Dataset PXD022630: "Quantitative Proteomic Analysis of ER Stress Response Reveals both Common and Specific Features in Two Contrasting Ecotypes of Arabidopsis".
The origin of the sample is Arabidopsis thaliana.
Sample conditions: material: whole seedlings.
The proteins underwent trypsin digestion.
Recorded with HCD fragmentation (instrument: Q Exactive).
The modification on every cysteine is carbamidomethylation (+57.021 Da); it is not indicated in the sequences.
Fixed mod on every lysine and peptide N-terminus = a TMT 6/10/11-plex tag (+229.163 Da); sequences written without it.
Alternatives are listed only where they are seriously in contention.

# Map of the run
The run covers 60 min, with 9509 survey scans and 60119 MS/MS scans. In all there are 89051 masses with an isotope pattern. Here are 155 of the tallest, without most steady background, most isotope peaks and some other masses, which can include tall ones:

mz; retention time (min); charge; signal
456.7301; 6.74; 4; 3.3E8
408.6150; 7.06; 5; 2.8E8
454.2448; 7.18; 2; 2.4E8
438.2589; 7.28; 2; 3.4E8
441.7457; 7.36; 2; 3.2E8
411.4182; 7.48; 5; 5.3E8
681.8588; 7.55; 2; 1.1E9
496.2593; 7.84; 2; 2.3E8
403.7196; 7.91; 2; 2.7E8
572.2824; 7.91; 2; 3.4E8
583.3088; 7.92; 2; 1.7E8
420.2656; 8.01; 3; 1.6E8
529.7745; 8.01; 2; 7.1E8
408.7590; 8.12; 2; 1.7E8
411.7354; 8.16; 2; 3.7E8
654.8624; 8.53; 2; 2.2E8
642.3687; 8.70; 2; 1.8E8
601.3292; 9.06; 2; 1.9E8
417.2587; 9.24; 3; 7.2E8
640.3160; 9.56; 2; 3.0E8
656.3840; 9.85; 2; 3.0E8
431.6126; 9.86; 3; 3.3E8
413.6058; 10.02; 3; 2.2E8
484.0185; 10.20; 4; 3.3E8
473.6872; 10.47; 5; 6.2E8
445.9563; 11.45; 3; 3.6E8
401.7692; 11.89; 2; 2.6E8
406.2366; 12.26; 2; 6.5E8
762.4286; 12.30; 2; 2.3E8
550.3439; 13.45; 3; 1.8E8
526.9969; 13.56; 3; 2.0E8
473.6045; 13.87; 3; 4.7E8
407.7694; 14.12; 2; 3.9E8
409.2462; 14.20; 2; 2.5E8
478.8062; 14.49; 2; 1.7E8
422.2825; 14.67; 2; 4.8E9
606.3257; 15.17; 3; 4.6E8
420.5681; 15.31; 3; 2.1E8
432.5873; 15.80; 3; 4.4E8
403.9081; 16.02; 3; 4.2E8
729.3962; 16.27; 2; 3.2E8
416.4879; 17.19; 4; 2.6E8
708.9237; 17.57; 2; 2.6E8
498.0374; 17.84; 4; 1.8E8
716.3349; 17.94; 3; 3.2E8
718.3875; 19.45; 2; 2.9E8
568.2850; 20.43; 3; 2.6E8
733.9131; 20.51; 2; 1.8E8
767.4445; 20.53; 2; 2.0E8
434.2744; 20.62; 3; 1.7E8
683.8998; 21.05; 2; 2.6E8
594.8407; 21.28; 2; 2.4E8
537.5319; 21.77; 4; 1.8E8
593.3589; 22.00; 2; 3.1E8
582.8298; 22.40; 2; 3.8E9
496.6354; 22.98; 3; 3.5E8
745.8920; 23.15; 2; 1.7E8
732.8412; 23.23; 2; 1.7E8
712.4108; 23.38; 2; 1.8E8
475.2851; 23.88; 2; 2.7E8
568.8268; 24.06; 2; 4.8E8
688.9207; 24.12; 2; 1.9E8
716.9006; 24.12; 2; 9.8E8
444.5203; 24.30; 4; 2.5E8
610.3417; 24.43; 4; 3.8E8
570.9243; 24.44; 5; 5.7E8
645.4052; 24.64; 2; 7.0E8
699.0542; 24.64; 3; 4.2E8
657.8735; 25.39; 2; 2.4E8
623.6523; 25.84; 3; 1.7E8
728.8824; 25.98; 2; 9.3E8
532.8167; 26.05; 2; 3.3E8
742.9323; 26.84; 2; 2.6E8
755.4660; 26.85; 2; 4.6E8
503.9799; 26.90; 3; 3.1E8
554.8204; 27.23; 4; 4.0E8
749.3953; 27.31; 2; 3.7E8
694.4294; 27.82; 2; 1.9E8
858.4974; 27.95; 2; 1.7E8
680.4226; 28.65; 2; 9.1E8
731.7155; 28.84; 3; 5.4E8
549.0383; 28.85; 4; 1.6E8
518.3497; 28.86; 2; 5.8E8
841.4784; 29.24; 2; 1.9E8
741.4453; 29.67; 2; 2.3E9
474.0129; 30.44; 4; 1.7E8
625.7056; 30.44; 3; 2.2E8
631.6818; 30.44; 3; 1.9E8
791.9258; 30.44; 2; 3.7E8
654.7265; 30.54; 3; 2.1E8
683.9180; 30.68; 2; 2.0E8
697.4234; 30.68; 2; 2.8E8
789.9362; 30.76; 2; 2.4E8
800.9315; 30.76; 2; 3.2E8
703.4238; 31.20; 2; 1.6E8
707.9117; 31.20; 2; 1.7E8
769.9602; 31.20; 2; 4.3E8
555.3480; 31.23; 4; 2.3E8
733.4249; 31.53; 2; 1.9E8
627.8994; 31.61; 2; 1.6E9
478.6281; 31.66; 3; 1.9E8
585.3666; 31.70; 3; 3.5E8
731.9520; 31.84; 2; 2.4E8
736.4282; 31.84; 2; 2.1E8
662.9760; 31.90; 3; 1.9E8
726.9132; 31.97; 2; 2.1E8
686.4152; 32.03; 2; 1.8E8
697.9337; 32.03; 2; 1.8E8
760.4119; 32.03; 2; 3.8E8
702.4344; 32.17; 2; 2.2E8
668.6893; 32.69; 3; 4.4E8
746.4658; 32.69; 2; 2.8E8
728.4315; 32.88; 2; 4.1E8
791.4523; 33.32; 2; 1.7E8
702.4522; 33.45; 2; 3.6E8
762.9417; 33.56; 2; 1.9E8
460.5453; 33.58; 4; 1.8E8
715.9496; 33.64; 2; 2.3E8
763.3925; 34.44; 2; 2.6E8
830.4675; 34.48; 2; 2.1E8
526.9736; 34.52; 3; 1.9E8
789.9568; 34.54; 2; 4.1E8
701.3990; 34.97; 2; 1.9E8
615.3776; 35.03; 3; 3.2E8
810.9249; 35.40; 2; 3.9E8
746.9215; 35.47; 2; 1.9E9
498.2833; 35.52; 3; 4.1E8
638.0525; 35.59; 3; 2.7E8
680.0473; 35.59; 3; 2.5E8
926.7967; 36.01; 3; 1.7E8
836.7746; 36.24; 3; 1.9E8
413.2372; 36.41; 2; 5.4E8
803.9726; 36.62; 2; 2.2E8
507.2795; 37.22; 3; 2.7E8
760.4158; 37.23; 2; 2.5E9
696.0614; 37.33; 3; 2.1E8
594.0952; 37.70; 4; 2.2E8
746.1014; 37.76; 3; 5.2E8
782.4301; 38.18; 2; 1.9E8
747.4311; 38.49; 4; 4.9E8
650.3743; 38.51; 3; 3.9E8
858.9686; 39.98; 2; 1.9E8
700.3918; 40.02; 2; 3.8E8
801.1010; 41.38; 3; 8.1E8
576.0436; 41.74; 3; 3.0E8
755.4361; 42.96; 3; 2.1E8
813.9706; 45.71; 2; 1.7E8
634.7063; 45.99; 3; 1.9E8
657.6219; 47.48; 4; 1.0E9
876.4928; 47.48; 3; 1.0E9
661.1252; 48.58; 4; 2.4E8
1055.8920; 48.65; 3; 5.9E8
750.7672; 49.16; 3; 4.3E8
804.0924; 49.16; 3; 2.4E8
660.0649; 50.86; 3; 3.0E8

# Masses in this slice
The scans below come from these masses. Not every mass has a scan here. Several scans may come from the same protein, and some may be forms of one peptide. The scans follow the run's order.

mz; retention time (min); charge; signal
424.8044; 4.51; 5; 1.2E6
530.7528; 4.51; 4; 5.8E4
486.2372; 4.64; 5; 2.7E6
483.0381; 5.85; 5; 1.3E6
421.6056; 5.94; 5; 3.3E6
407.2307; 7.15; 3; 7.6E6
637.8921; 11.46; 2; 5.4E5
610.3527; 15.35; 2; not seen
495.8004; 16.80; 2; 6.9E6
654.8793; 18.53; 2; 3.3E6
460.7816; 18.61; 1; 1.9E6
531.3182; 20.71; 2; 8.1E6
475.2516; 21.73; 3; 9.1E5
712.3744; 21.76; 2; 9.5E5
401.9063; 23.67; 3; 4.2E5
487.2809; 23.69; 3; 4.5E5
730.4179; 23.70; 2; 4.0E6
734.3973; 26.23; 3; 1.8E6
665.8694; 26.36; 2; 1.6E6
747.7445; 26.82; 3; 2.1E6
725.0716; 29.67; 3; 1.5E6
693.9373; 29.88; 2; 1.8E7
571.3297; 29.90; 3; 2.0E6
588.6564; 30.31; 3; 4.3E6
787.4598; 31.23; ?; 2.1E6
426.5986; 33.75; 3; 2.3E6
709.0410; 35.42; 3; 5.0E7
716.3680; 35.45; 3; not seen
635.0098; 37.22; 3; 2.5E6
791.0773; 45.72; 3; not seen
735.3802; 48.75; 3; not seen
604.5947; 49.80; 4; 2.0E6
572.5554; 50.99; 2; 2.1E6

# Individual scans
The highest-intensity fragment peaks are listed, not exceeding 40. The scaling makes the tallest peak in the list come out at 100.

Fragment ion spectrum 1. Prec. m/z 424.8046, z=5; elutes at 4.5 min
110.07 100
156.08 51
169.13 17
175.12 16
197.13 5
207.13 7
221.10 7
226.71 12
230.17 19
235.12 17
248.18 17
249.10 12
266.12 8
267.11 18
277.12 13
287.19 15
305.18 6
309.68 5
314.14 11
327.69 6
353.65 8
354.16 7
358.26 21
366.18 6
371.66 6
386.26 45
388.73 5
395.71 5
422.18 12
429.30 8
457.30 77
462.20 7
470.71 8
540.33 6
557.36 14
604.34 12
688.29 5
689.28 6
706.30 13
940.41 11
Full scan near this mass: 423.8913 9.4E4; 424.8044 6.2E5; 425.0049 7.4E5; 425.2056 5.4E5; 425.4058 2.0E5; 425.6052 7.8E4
Assignment: GVAM(ox)NPVEHPHGGGNHQH (90%)
Source protein: Large ribosomal subunit protein uL2x (RPL8C, Q42064) (or a close relative)
Peak labels: [(156.08, "y1"), (706.30, "y7"), (353.65, "y7²⁺"), (422.18, "y8²⁺"), (940.41, "y9"), (470.71, "y9²⁺"), (314.14, "y9³⁺"), (287.19, "b1"), (386.26, "b2"), (457.30, "b3"), (266.12, "y2-H2O"), (267.11, "y2-NH3"), (689.28, "y7-NH3"), (462.20, "y9-NH3²⁺"), (540.33, "b4-CH4SO"), (358.26, "a2"), (429.30, "a3"), (169.13, "internal PV-CO"), (197.13, "internal PV"), (207.13, "internal HP-CO"), (235.12, "internal HP"), (366.18, "internal VEH"), (110.07, "imm. H"), (230.17, "cleaved tag"), (354.16, "y7²⁺ M+1")]

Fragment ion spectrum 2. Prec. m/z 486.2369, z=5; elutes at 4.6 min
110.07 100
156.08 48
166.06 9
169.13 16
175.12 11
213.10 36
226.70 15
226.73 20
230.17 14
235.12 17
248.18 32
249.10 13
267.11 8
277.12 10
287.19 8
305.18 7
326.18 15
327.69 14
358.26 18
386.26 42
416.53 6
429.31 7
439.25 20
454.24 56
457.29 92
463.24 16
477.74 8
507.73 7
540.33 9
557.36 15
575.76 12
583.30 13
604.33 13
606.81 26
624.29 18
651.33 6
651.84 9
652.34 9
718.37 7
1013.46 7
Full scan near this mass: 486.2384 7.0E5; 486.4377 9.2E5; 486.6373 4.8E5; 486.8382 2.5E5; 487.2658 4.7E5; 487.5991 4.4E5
Relative to scan 1, this peptide measures about 307.16 Da heavier. Recurring here: that scan's b1, b2, b3 and y1. Moved by the same mass, divided by the ion's charge: scan 1's y7 to 1013.46 (y10 here), y8²⁺ to 575.76 (y11²⁺ here), y9²⁺ to 624.29 (y12²⁺ here), y9³⁺ to 416.53 (y12³⁺ here).
Assignment: GVAM(ox)NPVEHPHGGGNHQHIGH (99%)
Source protein: Large ribosomal subunit protein uL2x (RPL8C, Q42064) (or a close relative)
Peak labels: [(156.08, "y1"), (213.10, "y2"), (326.18, "y3"), (463.24, "y4"), (1013.46, "y10"), (575.76, "y11²⁺"), (624.29, "y12²⁺"), (416.53, "y12³⁺"), (287.19, "b1"), (386.26, "b2"), (457.29, "b3"), (604.33, "b4"), (718.37, "b5"), (540.33, "b4-CH4SO"), (358.26, "a2"), (429.31, "a3"), (235.12, "internal HP"), (249.10, "internal EH-H2O"), (267.11, "internal EH"), (110.07, "imm. H"), (230.17, "cleaved tag")]

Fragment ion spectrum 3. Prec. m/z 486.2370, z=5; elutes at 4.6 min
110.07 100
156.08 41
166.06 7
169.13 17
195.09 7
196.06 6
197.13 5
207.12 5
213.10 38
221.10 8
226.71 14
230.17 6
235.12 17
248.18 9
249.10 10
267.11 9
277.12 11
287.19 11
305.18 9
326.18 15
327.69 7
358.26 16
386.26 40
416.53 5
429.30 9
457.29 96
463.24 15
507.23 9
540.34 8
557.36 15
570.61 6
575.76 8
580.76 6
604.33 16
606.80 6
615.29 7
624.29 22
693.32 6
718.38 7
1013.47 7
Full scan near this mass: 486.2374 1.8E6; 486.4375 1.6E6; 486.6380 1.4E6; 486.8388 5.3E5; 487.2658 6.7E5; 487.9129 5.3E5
Same precursor as scan 2 and at about the same time. Recurring here: that scan's y1, y2, y3, y4, y10, y11²⁺, y12²⁺ and y12³⁺.
Assignment: GVAM(ox)NPVEHPHGGGNHQHIGH (99%)
Source protein: Large ribosomal subunit protein uL2x (RPL8C, Q42064) (or a close relative)
Peak labels: [(156.08, "y1"), (213.10, "y2"), (326.18, "y3"), (463.24, "y4"), (1013.47, "y10"), (507.23, "y10²⁺"), (575.76, "y11²⁺"), (624.29, "y12²⁺"), (416.53, "y12³⁺"), (570.61, "y16³⁺"), (287.19, "b1"), (386.26, "b2"), (457.29, "b3"), (604.33, "b4"), (718.38, "b5"), (195.09, "y2-H2O"), (358.26, "a2"), (429.30, "a3"), (169.13, "internal PV-CO"), (197.13, "internal PV"), (207.12, "internal HP-CO"), (235.12, "internal HP"), (249.10, "internal EH-H2O"), (267.11, "internal EH"), (110.07, "imm. H"), (230.17, "cleaved tag")]

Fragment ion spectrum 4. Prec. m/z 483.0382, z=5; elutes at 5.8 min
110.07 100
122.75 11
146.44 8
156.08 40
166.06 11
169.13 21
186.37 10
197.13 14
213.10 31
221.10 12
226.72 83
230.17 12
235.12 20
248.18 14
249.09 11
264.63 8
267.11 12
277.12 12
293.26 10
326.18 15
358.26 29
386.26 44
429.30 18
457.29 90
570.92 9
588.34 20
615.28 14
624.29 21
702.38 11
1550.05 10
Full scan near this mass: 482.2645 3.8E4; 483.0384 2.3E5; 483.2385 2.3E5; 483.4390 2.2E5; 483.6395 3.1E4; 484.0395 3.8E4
Against scan 2, the neutral mass is about 15.99 Da lighter. The peaks in common include that scan's b2, b3, y1, y2, y3 and y12²⁺. Moved by the same mass: that scan's b4 to 588.34, b5 to 702.38.
Assignment: GVAMNPVEHPHGGGNHQHIGH (90%)
Source protein: Large ribosomal subunit protein uL2x (RPL8C, Q42064) (or a close relative)
Peak labels: [(156.08, "y1"), (213.10, "y2"), (326.18, "y3"), (624.29, "y12²⁺"), (386.26, "b2"), (457.29, "b3"), (588.34, "b4"), (702.38, "b5"), (358.26, "a2"), (429.30, "a3"), (169.13, "internal PV-CO"), (197.13, "internal PV"), (235.12, "internal HP"), (249.09, "internal EH-H2O"), (267.11, "internal EH"), (110.07, "imm. H"), (230.17, "cleaved tag")]

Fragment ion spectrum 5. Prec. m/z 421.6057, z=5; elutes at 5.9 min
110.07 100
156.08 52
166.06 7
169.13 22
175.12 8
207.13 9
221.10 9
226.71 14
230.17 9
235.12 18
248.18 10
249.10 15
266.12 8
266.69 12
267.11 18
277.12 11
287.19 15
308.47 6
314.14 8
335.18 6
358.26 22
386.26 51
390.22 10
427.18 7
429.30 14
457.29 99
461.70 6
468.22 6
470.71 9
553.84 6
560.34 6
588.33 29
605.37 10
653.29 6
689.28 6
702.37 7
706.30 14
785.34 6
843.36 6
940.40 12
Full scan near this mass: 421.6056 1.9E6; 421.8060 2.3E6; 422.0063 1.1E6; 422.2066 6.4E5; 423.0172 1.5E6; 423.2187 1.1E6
Against scan 1, the neutral mass is about 15.99 Da lighter. The peaks in common include that scan's b1, b2, b3, y1, y7, y9, y9²⁺ and y9³⁺.
Assignment: GVAMNPVEHPHGGGNHQH (99%)
Source protein: Large ribosomal subunit protein uL2x (RPL8C, Q42064) (or a close relative)
Peak labels: [(156.08, "y1"), (706.30, "y7"), (843.36, "y8"), (940.40, "y9"), (470.71, "y9²⁺"), (314.14, "y9³⁺"), (653.29, "y12²⁺"), (468.22, "y13³⁺"), (287.19, "b1"), (386.26, "b2"), (457.29, "b3"), (588.33, "b4"), (702.37, "b5"), (266.12, "y2-H2O"), (267.11, "y2-NH3"), (689.28, "y7-NH3"), (358.26, "a2"), (429.30, "a3"), (560.34, "a4"), (207.13, "internal HP-CO"), (235.12, "internal HP"), (110.07, "imm. H"), (230.17, "cleaved tag")]

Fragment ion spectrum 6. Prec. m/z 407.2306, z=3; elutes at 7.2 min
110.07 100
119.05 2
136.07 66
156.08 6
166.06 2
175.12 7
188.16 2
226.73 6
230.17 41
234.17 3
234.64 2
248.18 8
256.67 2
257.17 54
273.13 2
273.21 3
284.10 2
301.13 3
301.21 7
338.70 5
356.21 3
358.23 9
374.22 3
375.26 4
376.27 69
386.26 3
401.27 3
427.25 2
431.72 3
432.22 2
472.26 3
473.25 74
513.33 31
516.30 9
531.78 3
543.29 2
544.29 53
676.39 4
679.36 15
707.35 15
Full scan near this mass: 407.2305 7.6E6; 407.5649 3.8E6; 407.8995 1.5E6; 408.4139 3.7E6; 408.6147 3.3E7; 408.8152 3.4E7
Assignment: AGN(deam)AYHK (99%)
Source protein: Large ribosomal subunit protein uL2x (RPL8C, Q42064) (or a close relative)
Peak labels: [(376.27, "y1"), (513.33, "y2"), (257.17, "y2²⁺"), (676.39, "y3"), (338.70, "y3²⁺"), (374.22, "y4²⁺"), (301.21, "b1"), (358.23, "b2"), (473.25, "b3"), (544.29, "b4"), (707.35, "b5"), (273.21, "a1"), (516.30, "a4"), (679.36, "a5"), (273.13, "internal YH-CO"), (301.13, "internal YH"), (110.07, "imm. H"), (136.07, "imm. Y"), (230.17, "cleaved tag")]

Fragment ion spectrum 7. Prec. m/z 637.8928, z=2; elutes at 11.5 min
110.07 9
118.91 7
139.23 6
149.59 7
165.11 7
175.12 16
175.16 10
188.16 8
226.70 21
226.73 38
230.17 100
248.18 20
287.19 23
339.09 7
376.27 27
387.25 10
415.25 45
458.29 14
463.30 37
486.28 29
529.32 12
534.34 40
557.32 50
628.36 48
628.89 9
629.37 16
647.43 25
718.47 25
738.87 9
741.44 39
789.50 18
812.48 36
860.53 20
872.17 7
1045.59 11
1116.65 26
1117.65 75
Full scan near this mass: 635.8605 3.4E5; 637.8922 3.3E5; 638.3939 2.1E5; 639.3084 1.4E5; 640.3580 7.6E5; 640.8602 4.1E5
Assignment: GQAAALASK (99%)
Source protein: Large ribosomal subunit protein uL2x (RPL8C, Q42064)
Peak labels: [(376.27, "y1"), (463.30, "y2"), (534.34, "y3"), (647.43, "y4"), (718.47, "y5"), (789.50, "y6"), (860.53, "y7"), (287.19, "b1"), (415.25, "b2"), (486.28, "b3"), (557.32, "b4"), (628.36, "b5"), (741.44, "b6"), (812.48, "b7"), (387.25, "a2"), (458.29, "a3"), (529.32, "a4"), (629.37, "parent-NH3²⁺"), (230.17, "cleaved tag")]

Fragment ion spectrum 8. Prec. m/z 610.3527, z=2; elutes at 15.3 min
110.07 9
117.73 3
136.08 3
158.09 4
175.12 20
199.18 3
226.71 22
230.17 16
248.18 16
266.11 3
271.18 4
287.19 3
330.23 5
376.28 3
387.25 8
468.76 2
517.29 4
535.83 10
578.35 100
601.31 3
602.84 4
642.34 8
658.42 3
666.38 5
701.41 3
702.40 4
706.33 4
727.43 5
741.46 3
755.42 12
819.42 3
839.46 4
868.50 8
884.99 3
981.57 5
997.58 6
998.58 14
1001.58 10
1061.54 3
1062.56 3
Assignment: GQM(ox)SGILLR (90%)
Source protein: NADPH-dependent thioredoxin reductase 3 (NTRC, O22229)
Peak labels: [(175.12, "y1"), (658.42, "y6"), (287.19, "b1"), (706.33, "b5"), (819.42, "b6"), (158.09, "y1-NH3"), (271.18, "y2-NH3"), (741.46, "y7-CH4SO"), (642.34, "b5-CH4SO"), (755.42, "b6-CH4SO"), (868.50, "b7-CH4SO"), (387.25, "a2"), (578.35, "parent-CH4SO²⁺"), (230.17, "cleaved tag")]

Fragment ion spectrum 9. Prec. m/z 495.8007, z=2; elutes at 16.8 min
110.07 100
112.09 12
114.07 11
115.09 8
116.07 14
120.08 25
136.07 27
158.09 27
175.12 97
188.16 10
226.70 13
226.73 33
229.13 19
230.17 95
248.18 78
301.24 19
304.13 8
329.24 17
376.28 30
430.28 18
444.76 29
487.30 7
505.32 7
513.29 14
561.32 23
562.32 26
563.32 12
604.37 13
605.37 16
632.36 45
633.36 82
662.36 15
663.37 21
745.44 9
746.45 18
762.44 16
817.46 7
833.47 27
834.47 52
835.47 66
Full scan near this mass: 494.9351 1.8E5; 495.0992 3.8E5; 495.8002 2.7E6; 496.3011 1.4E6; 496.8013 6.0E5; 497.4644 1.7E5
Assignment: VTMAIAR (99%)
Source protein: Uridylate kinase PUMPKIN, chloroplastic (PUMPKIN, Q9LSA9)
Peak labels: [(175.12, "y1"), (662.36, "y6"), (329.24, "b1"), (430.28, "b2"), (561.32, "b3"), (632.36, "b4"), (745.44, "b5"), (158.09, "y1-NH3"), (229.13, "y2-NH3"), (301.24, "a1"), (604.37, "a4"), (304.13, "internal TMA"), (112.09, "imm. R-NH3"), (230.17, "cleaved tag")]

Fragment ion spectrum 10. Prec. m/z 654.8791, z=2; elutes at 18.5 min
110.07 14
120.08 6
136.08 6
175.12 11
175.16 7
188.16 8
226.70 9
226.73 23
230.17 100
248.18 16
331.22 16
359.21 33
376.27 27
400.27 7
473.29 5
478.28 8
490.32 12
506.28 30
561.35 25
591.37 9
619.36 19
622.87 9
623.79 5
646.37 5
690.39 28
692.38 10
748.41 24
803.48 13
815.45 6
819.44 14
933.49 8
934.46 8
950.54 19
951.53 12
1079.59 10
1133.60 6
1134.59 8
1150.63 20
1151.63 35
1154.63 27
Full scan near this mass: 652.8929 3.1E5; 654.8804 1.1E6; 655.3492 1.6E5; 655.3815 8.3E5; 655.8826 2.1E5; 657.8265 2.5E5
Assignment: EFIEANK (99%)
Source protein: NADPH-dependent thioredoxin reductase 3 (NTRC, O22229)
Peak labels: [(376.27, "y1"), (490.32, "y2"), (561.35, "y3"), (690.39, "y4"), (803.48, "y5"), (950.54, "y6"), (359.21, "b1"), (506.28, "b2"), (619.36, "b3"), (748.41, "b4"), (819.44, "b5"), (933.49, "b6"), (473.29, "y2-NH3"), (331.22, "a1"), (478.28, "a2"), (591.37, "a3"), (646.37, "parent-NH3²⁺"), (120.08, "imm. F"), (230.17, "cleaved tag"), (951.53, "y6 M+1")]

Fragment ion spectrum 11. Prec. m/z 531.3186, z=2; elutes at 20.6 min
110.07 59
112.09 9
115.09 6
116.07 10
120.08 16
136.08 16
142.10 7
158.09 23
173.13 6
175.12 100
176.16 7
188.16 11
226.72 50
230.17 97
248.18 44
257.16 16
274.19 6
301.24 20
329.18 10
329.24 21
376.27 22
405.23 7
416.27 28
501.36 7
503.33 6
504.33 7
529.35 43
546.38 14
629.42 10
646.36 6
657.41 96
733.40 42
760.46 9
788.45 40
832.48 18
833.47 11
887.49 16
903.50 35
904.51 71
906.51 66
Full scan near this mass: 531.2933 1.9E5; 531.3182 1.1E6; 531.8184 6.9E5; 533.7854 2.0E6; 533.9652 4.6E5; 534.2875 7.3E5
Assignment: VSLQMVR (99%)
Source protein: DEAD-box ATP-dependent RNA helicase 52 (RH52, Q9M2F9)
Peak labels: [(175.12, "y1"), (274.19, "y2"), (405.23, "y3"), (646.36, "y5"), (733.40, "y6"), (329.24, "b1"), (416.27, "b2"), (529.35, "b3"), (657.41, "b4"), (788.45, "b5"), (158.09, "y1-NH3"), (257.16, "y2-NH3"), (301.24, "a1"), (501.36, "a3"), (629.42, "a4"), (760.46, "a5"), (329.18, "internal SLQ"), (112.09, "imm. R-NH3"), (230.17, "cleaved tag")]

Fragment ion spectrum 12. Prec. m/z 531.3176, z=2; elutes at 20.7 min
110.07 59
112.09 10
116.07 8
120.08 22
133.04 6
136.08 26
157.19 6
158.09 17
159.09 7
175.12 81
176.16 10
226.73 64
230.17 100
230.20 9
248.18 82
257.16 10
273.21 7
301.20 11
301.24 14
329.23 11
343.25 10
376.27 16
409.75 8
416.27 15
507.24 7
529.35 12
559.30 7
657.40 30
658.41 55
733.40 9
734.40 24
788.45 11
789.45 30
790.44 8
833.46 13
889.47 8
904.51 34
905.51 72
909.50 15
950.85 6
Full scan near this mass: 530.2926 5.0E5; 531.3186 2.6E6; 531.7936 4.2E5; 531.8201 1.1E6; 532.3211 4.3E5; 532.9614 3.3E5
The same precursor as scan 11 and at about the same time. The peaks in common include scan 11's b1, b2, b3, b4, b5, y1 and y6.
Assignment: VSLQMVR (99%)
Source protein: DEAD-box ATP-dependent RNA helicase 52 (RH52, Q9M2F9)
Peak labels: [(175.12, "y1"), (733.40, "y6"), (329.23, "b1"), (416.27, "b2"), (529.35, "b3"), (657.40, "b4"), (788.45, "b5"), (158.09, "y1-NH3"), (257.16, "y2-NH3"), (301.24, "a1"), (112.09, "imm. R-NH3"), (230.17, "cleaved tag")]

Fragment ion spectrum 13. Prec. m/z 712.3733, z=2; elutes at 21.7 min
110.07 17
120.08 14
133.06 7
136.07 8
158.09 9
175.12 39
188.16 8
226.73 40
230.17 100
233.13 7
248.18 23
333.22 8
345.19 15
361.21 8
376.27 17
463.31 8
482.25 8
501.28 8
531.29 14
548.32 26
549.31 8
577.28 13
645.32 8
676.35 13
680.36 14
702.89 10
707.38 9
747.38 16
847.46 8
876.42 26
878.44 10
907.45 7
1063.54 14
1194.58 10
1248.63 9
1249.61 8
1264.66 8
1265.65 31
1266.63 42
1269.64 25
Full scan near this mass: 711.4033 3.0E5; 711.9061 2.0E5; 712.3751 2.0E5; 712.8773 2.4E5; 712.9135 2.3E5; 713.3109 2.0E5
Assignment: MSEVAEPYIR (99%)
Source protein: Uridylate kinase PUMPKIN, chloroplastic (PUMPKIN, Q9LSA9)
Peak labels: [(175.12, "y1"), (548.32, "y4"), (847.46, "y7"), (1063.54, "y9"), (361.21, "b1"), (577.28, "b3"), (676.35, "b4"), (747.38, "b5"), (876.42, "b6"), (1249.61, "b9"), (158.09, "y1-NH3"), (531.29, "y4-NH3"), (333.22, "a1"), (136.07, "imm. Y"), (230.17, "cleaved tag"), (549.31, "y4 M+1")]

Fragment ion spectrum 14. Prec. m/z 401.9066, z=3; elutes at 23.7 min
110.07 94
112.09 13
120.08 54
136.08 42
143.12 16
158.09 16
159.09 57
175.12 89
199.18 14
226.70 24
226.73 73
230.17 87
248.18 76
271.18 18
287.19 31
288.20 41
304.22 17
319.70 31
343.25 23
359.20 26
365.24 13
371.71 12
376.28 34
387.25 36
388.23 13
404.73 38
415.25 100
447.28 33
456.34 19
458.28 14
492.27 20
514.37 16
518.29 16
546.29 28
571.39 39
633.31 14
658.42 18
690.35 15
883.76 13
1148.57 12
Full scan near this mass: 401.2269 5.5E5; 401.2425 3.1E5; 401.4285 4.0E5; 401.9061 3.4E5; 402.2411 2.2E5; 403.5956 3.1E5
Against scan 8, this peptide measures about 15.99 Da lighter. Shared peaks include scan 8's b1, y1 and y6.
Assignment: GQMSGILLR (99%)
Source protein: NADPH-dependent thioredoxin reductase 3 (NTRC, O22229)
Peak labels: [(175.12, "y1"), (288.20, "y2"), (514.37, "y4"), (571.39, "y5"), (658.42, "y6"), (287.19, "b1"), (415.25, "b2"), (546.29, "b3"), (633.31, "b4"), (690.35, "b5"), (158.09, "y1-NH3"), (271.18, "y2-NH3"), (387.25, "a2"), (518.29, "a3"), (112.09, "imm. R-NH3"), (230.17, "cleaved tag")]

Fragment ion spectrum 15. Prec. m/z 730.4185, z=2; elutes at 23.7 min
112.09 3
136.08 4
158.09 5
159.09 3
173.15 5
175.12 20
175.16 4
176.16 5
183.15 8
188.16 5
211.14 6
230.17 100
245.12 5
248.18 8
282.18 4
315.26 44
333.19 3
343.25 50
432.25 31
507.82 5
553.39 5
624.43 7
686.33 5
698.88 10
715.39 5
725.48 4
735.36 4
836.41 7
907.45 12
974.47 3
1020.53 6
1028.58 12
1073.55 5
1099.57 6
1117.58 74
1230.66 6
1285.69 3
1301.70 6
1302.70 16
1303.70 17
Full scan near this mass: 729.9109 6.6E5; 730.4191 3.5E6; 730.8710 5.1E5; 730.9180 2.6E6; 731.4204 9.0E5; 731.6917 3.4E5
Assignment: LPLATSTDVASR (99%)
Source protein: Sorting nexin 2B (SNX2B, B9DFS6)
Peak labels: [(175.12, "y1"), (333.19, "y3"), (432.25, "y4"), (735.36, "y7"), (836.41, "y8"), (907.45, "y9"), (1020.53, "y10"), (1117.58, "y11"), (343.25, "b1"), (553.39, "b3"), (624.43, "b4"), (1028.58, "b8"), (158.09, "y1-NH3"), (245.12, "y2-NH3"), (1099.57, "y11-H2O"), (315.26, "a1"), (183.15, "internal PL-CO"), (211.14, "internal PL"), (282.18, "internal PLA"), (112.09, "imm. R-NH3"), (230.17, "cleaved tag")]

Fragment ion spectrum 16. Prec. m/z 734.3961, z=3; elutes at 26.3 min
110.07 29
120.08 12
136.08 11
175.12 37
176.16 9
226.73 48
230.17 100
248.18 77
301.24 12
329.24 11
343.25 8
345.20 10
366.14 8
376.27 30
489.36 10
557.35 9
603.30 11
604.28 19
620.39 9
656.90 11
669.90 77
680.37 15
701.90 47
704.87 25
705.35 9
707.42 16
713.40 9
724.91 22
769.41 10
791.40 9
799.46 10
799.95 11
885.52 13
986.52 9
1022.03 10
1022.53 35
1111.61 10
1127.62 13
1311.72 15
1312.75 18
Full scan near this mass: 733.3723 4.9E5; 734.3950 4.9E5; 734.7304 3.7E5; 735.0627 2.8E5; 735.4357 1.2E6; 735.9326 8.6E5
Assignment: DSGDEKDFTQMIK (90%)
Source protein: [Pyruvate dehydrogenase (acetyl-transferring)] kinase, mitochondrial (PDK, Q9SBJ1)
Peak labels: [(376.27, "y1"), (489.36, "y2"), (620.39, "y3"), (1111.61, "y7"), (799.46, "y9²⁺"), (345.20, "b1"), (604.28, "b4"), (603.30, "b7²⁺"), (791.40, "b10²⁺"), (120.08, "imm. F"), (230.17, "cleaved tag"), (799.95, "y9²⁺ M+1")]

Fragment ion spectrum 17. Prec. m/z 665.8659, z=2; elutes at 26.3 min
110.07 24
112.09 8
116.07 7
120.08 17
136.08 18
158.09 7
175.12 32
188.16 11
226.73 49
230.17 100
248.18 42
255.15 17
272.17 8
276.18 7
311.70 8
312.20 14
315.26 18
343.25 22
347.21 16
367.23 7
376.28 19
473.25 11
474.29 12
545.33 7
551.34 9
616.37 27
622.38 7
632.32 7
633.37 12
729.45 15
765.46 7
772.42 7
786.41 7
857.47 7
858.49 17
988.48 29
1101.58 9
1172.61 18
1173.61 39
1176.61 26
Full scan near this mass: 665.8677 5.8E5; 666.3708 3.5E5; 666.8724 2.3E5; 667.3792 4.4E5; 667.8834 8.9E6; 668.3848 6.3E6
Assignment: LMAALENSPR (99%)
Source protein: ARM repeat superfamily protein (IMB4, Q8W498)
Peak labels: [(175.12, "y1"), (272.17, "y2"), (473.25, "y4"), (786.41, "y7"), (988.48, "y9"), (343.25, "b1"), (474.29, "b2"), (545.33, "b3"), (616.37, "b4"), (729.45, "b5"), (858.49, "b6"), (158.09, "y1-NH3"), (255.15, "y2-NH3"), (315.26, "a1"), (112.09, "imm. R-NH3"), (230.17, "cleaved tag")]

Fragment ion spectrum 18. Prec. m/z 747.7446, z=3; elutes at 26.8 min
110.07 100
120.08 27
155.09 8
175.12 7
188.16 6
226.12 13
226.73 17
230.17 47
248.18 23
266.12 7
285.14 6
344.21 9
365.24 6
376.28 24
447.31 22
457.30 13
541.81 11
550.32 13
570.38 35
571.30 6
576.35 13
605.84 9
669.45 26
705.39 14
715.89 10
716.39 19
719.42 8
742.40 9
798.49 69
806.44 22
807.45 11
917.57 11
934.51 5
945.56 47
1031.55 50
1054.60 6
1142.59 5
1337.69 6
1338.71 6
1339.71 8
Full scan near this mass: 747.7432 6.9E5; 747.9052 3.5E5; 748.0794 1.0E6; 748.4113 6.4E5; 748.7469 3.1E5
Assignment: NLLVEFHQPQTEEAK (99%)
Source protein: NADPH-dependent thioredoxin reductase 3 (NTRC, O22229)
Peak labels: [(376.28, "y1"), (447.31, "y2"), (576.35, "y3"), (705.39, "y4"), (806.44, "y5"), (934.51, "y6"), (1031.55, "y7"), (344.21, "b1"), (457.30, "b2"), (570.38, "b3"), (669.45, "b4"), (798.49, "b5"), (945.56, "b6"), (541.81, "b7²⁺"), (605.84, "b8²⁺"), (1142.59, "y8-NH3"), (571.30, "y8-H2O²⁺"), (917.57, "a6"), (226.12, "internal QP"), (266.12, "internal HQ"), (285.14, "internal FH"), (110.07, "imm. H"), (120.08, "imm. F"), (230.17, "cleaved tag"), (807.45, "y5 M+1")]

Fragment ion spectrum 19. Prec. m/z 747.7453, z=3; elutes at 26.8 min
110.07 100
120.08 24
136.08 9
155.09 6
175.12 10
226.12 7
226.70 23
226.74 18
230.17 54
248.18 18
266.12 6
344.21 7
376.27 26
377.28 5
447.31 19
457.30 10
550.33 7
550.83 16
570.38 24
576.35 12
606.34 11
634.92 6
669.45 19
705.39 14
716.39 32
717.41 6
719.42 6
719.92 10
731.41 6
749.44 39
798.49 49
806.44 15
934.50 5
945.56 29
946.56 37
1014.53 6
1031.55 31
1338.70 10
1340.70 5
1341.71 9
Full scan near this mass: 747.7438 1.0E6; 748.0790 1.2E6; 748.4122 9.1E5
Same precursor as scan 18 and at about the same time. Recurring here: that scan's b6, y1, y2, y3, y4, y5, y6 and y7.
Assignment: NLLVEFHQPQTEEAK (99%)
Source protein: NADPH-dependent thioredoxin reductase 3 (NTRC, O22229)
Peak labels: [(376.27, "y1"), (447.31, "y2"), (576.35, "y3"), (705.39, "y4"), (806.44, "y5"), (934.50, "y6"), (1031.55, "y7"), (344.21, "b1"), (457.30, "b2"), (570.38, "b3"), (669.45, "b4"), (798.49, "b5"), (945.56, "b6"), (1014.53, "y7-NH3"), (226.12, "internal QP"), (266.12, "internal HQ"), (110.07, "imm. H"), (120.08, "imm. F"), (230.17, "cleaved tag"), (377.28, "y1 M+1")]

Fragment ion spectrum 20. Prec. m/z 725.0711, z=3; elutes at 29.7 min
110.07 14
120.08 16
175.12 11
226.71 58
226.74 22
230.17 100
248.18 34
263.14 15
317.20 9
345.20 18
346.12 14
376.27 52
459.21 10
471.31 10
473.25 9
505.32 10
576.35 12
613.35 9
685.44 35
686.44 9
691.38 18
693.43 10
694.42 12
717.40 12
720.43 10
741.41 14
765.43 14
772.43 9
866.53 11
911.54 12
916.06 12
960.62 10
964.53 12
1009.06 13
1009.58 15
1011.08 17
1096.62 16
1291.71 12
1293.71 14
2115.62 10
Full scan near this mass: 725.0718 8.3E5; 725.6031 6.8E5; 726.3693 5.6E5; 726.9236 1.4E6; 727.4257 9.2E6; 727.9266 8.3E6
Assignment: LQITPEQGLTTADAEK (99%)
Source protein: eIF-2-alpha kinase GCN2 (GCN2, Q9LX30)
Peak labels: [(376.27, "y1"), (505.32, "y2"), (576.35, "y3"), (691.38, "y4"), (964.53, "y7"), (471.31, "b2"), (685.44, "b4"), (911.54, "b6"), (1096.62, "b8"), (1293.71, "b10-NH3"), (230.17, "cleaved tag"), (686.44, "b4 M+1")]

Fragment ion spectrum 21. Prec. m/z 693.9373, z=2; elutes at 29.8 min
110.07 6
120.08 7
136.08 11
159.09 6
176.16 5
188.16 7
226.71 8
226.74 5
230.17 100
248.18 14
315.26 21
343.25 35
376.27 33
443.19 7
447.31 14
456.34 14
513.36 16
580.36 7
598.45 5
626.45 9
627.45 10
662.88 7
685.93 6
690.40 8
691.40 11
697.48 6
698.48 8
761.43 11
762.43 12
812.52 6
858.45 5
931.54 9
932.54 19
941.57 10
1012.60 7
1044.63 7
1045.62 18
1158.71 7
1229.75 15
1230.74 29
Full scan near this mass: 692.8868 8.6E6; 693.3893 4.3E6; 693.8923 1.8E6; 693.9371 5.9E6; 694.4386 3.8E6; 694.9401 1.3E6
Assignment: LLGLANEAK (99%)
Source protein: Small ribosomal subunit protein mS78 (rPPR3a) (At1g55890, Q9LG23)
Peak labels: [(376.27, "y1"), (447.31, "y2"), (690.40, "y4"), (761.43, "y5"), (931.54, "y7"), (1044.63, "y8"), (343.25, "b1"), (456.34, "b2"), (513.36, "b3"), (626.45, "b4"), (697.48, "b5"), (315.26, "a1"), (598.45, "a4"), (230.17, "cleaved tag")]

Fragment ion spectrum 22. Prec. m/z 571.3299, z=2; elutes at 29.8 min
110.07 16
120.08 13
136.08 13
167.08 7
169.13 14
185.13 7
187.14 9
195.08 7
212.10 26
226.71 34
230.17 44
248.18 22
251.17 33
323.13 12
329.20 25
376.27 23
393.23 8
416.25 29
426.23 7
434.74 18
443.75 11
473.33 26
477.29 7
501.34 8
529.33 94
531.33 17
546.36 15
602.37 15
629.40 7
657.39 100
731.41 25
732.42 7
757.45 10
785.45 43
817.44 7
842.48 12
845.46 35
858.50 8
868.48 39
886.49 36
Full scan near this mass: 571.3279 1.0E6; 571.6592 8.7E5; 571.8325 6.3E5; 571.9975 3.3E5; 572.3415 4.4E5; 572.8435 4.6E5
Assignment: unassigned

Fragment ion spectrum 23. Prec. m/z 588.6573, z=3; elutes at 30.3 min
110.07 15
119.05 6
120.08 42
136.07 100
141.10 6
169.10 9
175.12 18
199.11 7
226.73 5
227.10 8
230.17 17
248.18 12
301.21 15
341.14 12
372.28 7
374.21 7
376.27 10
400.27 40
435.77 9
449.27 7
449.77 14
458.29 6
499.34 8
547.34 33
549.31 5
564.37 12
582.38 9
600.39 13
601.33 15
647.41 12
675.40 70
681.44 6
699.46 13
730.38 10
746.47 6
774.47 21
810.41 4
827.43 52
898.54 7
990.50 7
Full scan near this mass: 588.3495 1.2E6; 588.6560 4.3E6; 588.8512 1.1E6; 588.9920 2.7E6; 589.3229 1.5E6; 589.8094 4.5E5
Assignment: AVFQVYPENIAQR (99%)
Source protein: 18S rRNA (guanine-N(7))-methyltransferase RID2 (RID2, Q9LVD0)
Peak labels: [(175.12, "y1"), (374.21, "y3"), (730.38, "y6"), (827.43, "y7"), (990.50, "y8"), (301.21, "b1"), (400.27, "b2"), (547.34, "b3"), (675.40, "b4"), (774.47, "b5"), (810.41, "y7-NH3"), (372.28, "a2"), (647.41, "a4"), (746.47, "a5"), (199.11, "internal PE-CO"), (227.10, "internal PE"), (341.14, "internal PEN"), (120.08, "imm. F"), (136.07, "imm. Y"), (230.17, "cleaved tag")]

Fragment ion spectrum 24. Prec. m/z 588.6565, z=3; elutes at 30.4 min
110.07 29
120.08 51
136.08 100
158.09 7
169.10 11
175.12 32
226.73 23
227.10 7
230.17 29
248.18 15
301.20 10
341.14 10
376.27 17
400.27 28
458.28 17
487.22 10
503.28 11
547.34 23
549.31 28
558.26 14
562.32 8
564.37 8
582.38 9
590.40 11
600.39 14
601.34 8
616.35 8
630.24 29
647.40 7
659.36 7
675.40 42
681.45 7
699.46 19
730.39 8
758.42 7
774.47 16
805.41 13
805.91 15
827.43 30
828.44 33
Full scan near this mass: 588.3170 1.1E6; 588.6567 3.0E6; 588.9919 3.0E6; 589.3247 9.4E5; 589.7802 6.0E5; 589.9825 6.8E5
Same precursor as scan 23 and at about the same time. The peaks in common include scan 23's b1, b2, b3, b4, b5, y1 and y7.
Assignment: AVFQVYPENIAQR (99%)
Source protein: 18S rRNA (guanine-N(7))-methyltransferase RID2 (RID2, Q9LVD0)
Peak labels: [(175.12, "y1"), (601.34, "y5"), (827.43, "y7"), (301.20, "b1"), (400.27, "b2"), (547.34, "b3"), (675.40, "b4"), (774.47, "b5"), (158.09, "y1-NH3"), (647.40, "a4"), (227.10, "internal PE"), (341.14, "internal PEN"), (120.08, "imm. F"), (136.08, "imm. Y"), (230.17, "cleaved tag")]

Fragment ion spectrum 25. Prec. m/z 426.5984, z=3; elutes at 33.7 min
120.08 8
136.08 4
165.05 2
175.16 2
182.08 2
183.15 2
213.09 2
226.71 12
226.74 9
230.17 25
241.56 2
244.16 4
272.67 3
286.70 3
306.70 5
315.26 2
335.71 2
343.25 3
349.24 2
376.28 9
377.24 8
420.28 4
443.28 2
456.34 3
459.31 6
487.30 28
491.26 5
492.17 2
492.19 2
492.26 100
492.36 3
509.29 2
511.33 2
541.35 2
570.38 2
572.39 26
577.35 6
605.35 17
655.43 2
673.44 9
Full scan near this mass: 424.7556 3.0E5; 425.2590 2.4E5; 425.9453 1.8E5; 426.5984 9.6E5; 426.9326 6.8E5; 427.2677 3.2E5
Assignment: FDITLT(-h2o)K (90%)
Source protein: NADPH-dependent thioredoxin reductase 3 (NTRC, O22229)
Peak labels: [(376.28, "y1"), (459.31, "y2"), (572.39, "y3"), (286.70, "y3²⁺"), (673.44, "y4"), (377.24, "b1"), (492.26, "b2"), (605.35, "b3"), (655.43, "y4-H2O"), (349.24, "a1"), (577.35, "a3"), (120.08, "imm. F"), (230.17, "cleaved tag")]

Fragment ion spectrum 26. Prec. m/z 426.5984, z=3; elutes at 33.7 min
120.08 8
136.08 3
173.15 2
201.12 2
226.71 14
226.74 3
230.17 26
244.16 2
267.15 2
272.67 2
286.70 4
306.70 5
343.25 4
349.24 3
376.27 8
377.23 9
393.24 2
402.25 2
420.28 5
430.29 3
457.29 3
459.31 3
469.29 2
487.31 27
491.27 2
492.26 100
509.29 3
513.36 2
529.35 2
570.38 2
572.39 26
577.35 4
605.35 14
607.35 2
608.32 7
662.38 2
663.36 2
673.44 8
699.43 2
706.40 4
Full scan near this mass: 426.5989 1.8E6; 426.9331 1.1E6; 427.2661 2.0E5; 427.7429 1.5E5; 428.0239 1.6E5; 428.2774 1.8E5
The same precursor as scan 25 and at about the same time. The peaks in common include scan 25's b1, b2, b3, y1, y2, y3, y3²⁺ and y4.
Assignment: FDITLT(-h2o)K (90%)
Source protein: NADPH-dependent thioredoxin reductase 3 (NTRC, O22229)
Peak labels: [(376.27, "y1"), (459.31, "y2"), (572.39, "y3"), (286.70, "y3²⁺"), (673.44, "y4"), (377.23, "b1"), (492.26, "b2"), (605.35, "b3"), (706.40, "b4"), (349.24, "a1"), (577.35, "a3"), (120.08, "imm. F"), (230.17, "cleaved tag")]

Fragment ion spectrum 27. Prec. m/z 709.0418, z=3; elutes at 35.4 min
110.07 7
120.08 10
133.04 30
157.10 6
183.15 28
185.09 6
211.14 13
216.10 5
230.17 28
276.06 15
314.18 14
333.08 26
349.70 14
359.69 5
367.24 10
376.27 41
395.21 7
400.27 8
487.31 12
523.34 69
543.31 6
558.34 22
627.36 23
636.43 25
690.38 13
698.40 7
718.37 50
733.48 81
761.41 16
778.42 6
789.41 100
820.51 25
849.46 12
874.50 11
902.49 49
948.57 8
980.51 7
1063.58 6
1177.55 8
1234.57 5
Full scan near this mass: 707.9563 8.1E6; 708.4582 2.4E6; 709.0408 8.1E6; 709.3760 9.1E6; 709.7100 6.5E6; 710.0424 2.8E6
Assignment: GISACAICDGASPLFK (99%)
Source protein: NADPH-dependent thioredoxin reductase 3 (NTRC, O22229)
Peak labels: [(376.27, "y1"), (523.34, "y2"), (636.43, "y3"), (733.48, "y4"), (367.24, "y4²⁺"), (820.51, "y5"), (948.57, "y7"), (1063.58, "y8"), (400.27, "b2"), (487.31, "b3"), (558.34, "b4"), (718.37, "b5"), (789.41, "b6"), (902.49, "b7"), (1177.55, "b9"), (1234.57, "b10"), (690.38, "a5"), (761.41, "a6"), (874.50, "a7"), (157.10, "internal SP-CO"), (183.15, "internal PL-CO"), (185.09, "internal SP"), (211.14, "internal PL"), (216.10, "internal GAS"), (276.06, "internal CD"), (333.08, "internal CDG"), (120.08, "imm. F"), (133.04, "imm. C(cam)"), (230.17, "cleaved tag")]

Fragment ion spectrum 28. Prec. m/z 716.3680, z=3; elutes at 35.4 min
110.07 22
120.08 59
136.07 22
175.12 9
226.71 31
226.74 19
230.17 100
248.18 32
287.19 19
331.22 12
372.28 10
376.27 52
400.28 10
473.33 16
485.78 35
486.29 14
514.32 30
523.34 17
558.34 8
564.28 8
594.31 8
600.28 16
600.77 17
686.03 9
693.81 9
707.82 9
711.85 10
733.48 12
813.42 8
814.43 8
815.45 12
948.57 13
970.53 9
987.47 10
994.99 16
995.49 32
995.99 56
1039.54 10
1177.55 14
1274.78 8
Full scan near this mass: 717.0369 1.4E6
Assignment: no reliable match

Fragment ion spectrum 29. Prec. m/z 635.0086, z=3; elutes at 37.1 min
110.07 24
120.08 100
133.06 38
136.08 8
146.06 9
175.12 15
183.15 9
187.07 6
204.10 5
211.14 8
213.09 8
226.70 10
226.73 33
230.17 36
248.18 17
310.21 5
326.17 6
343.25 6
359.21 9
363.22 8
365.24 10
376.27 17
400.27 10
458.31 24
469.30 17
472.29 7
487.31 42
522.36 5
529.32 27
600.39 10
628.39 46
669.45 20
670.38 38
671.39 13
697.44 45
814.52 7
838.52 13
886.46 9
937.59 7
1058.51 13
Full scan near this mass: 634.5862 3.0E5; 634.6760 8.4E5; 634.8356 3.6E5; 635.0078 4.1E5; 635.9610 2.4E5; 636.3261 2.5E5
Assignment: GISPLFGDSEPDLAVR selected as M+1 (99%)
Source protein: ARM repeat superfamily protein (IMB4, Q8W498)
Peak labels: [(175.12, "y1"), (458.31, "y4"), (670.38, "y6"), (886.46, "y8"), (1058.51, "y10"), (400.27, "b2"), (487.31, "b3"), (697.44, "b5"), (469.30, "b3-H2O"), (669.45, "a5"), (183.15, "internal PL-CO"), (211.14, "internal PL"), (213.09, "internal PD"), (326.17, "internal PDL"), (120.08, "imm. F"), (230.17, "cleaved tag"), (671.39, "y6 M+1")]

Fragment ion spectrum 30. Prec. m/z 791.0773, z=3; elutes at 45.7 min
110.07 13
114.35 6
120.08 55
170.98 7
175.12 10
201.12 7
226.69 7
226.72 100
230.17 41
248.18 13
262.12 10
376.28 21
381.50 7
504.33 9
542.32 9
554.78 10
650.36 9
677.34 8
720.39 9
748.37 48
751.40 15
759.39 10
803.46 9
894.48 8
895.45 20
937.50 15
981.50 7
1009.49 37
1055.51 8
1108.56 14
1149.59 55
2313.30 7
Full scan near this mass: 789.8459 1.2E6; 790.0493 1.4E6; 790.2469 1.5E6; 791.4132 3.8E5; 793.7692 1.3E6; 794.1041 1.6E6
Assignment: FEGGGAFNVIPDSVTIGGTFR selected as M+1 (99%)
Source protein: IAA-amino acid hydrolase ILR1-like 4 (ILL4, O04373)
Peak labels: [(175.12, "y1"), (650.36, "y6"), (751.40, "y7"), (937.50, "y9"), (1149.59, "y11"), (677.34, "b5"), (748.37, "b6"), (895.45, "b7"), (1009.49, "b8"), (1108.56, "b9"), (720.39, "a6"), (981.50, "a8"), (201.12, "internal VT"), (262.12, "internal FN"), (120.08, "imm. F"), (230.17, "cleaved tag")]

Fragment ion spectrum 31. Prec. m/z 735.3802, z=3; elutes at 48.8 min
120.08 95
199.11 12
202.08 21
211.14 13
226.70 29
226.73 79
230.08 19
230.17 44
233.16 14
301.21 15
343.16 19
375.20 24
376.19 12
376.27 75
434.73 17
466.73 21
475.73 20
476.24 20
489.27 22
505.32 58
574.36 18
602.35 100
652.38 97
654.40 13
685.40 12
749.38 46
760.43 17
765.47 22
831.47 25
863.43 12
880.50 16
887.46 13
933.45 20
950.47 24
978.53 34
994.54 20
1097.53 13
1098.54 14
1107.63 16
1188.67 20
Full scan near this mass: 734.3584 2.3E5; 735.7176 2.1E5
Assignment: AMGIM(ox)NSFINDIFEK (90%)
Source protein: Histone H2B (C24_LOCUS22911, A0A5S9Y6Y7) (or a close relative)
Peak labels: [(376.27, "y1"), (505.32, "y2"), (652.38, "y3"), (765.47, "y4"), (880.50, "y5"), (994.54, "y6"), (1107.63, "y7"), (301.21, "b1"), (489.27, "b3"), (602.35, "b4"), (749.38, "b5"), (863.43, "b6"), (950.47, "b7"), (1097.53, "b8"), (685.40, "b5-CH4SO"), (933.45, "b7-NH3"), (574.36, "a4"), (202.08, "internal NS"), (230.08, "internal ND"), (343.16, "internal IND"), (375.20, "internal FIN"), (120.08, "imm. F"), (230.17, "cleaved tag"), (376.19, "internal FIN M+1"), (1098.54, "b8 M+1")]

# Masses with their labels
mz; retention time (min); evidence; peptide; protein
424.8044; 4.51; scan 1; GVAM(ox)NPVEHPHGGGNHQH; RPL8C (or a close relative)
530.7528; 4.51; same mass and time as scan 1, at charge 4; GVAM(ox)NPVEHPHGGGNHQH; RPL8C (or a close relative)
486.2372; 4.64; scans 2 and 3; GVAM(ox)NPVEHPHGGGNHQHIGH; RPL8C (or a close relative)
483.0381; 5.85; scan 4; GVAMNPVEHPHGGGNHQHIGH; RPL8C (or a close relative)
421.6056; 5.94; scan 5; GVAMNPVEHPHGGGNHQH; RPL8C (or a close relative)
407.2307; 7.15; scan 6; AGN(deam)AYHK; RPL8C (or a close relative)
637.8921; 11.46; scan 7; GQAAALASK; RPL8C
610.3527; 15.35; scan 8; GQM(ox)SGILLR; NTRC
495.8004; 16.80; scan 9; VTMAIAR; PUMPKIN
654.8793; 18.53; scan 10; EFIEANK; NTRC
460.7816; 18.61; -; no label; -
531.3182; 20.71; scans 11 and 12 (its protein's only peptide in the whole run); VSLQMVR; RH52 (rests on one peptide)
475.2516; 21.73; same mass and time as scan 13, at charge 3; MSEVAEPYIR; PUMPKIN
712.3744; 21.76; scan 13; MSEVAEPYIR; PUMPKIN
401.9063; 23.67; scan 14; GQMSGILLR; NTRC
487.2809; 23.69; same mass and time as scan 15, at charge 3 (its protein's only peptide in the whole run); LPLATSTDVASR; SNX2B (rests on one peptide)
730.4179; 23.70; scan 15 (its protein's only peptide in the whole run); LPLATSTDVASR; SNX2B (rests on one peptide)
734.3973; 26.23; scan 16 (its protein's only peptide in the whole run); DSGDEKDFTQMIK; PDK (rests on one peptide)
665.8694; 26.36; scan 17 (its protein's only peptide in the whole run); LMAALENSPR; IMB4 (rests on one peptide)
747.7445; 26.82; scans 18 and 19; NLLVEFHQPQTEEAK; NTRC
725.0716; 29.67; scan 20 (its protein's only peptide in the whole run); LQITPEQGLTTADAEK; GCN2 (rests on one peptide)
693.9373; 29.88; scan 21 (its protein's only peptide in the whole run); LLGLANEAK; At1g55890 (rests on one peptide)
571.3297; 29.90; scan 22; no label; -
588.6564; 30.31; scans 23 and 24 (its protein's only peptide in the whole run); AVFQVYPENIAQR; RID2 (rests on one peptide)
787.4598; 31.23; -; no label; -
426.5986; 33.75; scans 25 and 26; FDITLT(-h2o)K; NTRC
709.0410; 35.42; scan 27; GISACAICDGASPLFK; NTRC
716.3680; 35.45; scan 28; no label; -
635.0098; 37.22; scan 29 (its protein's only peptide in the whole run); GISPLFGDSEPDLAVR selected as M+1; IMB4 (rests on one peptide)
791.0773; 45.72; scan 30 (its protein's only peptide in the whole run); FEGGGAFNVIPDSVTIGGTFR selected as M+1; ILL4 (rests on one peptide)
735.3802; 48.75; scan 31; AMGIM(ox)NSFINDIFEK; Histone H2B (A0A5S9Y6Y7) (or a close relative)
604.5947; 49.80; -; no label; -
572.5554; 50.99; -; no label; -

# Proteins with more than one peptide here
- Scans 1, 2, 3, 4, 5, 6 and 7: 4 peptides of Large ribosomal subunit protein uL2x (RPL8C, Q42064). These scans cover residues 182-188, 201-221 and 248-256 of its 258 residues. 3 of the peptides could also come from a close relative.
- Scans 8, 10, 14, 18, 19, 25, 26 and 27: 5 peptides of NADPH-dependent thioredoxin reductase 3 (NTRC, O22229). These scans cover residues 213-228, 297-305, 395-409, 421-427 and 523-529 of its 529 residues.
- Scans 9 and 13: 2 peptides of Uridylate kinase PUMPKIN, chloroplastic (PUMPKIN, Q9LSA9). These scans cover residues 120-126 and 198-207 of its 339 residues.
- Scans 17 and 29: 2 peptides of ARM repeat superfamily protein (IMB4, Q8W498). These scans cover residues 465-474 and 910-925 of its 1048 residues.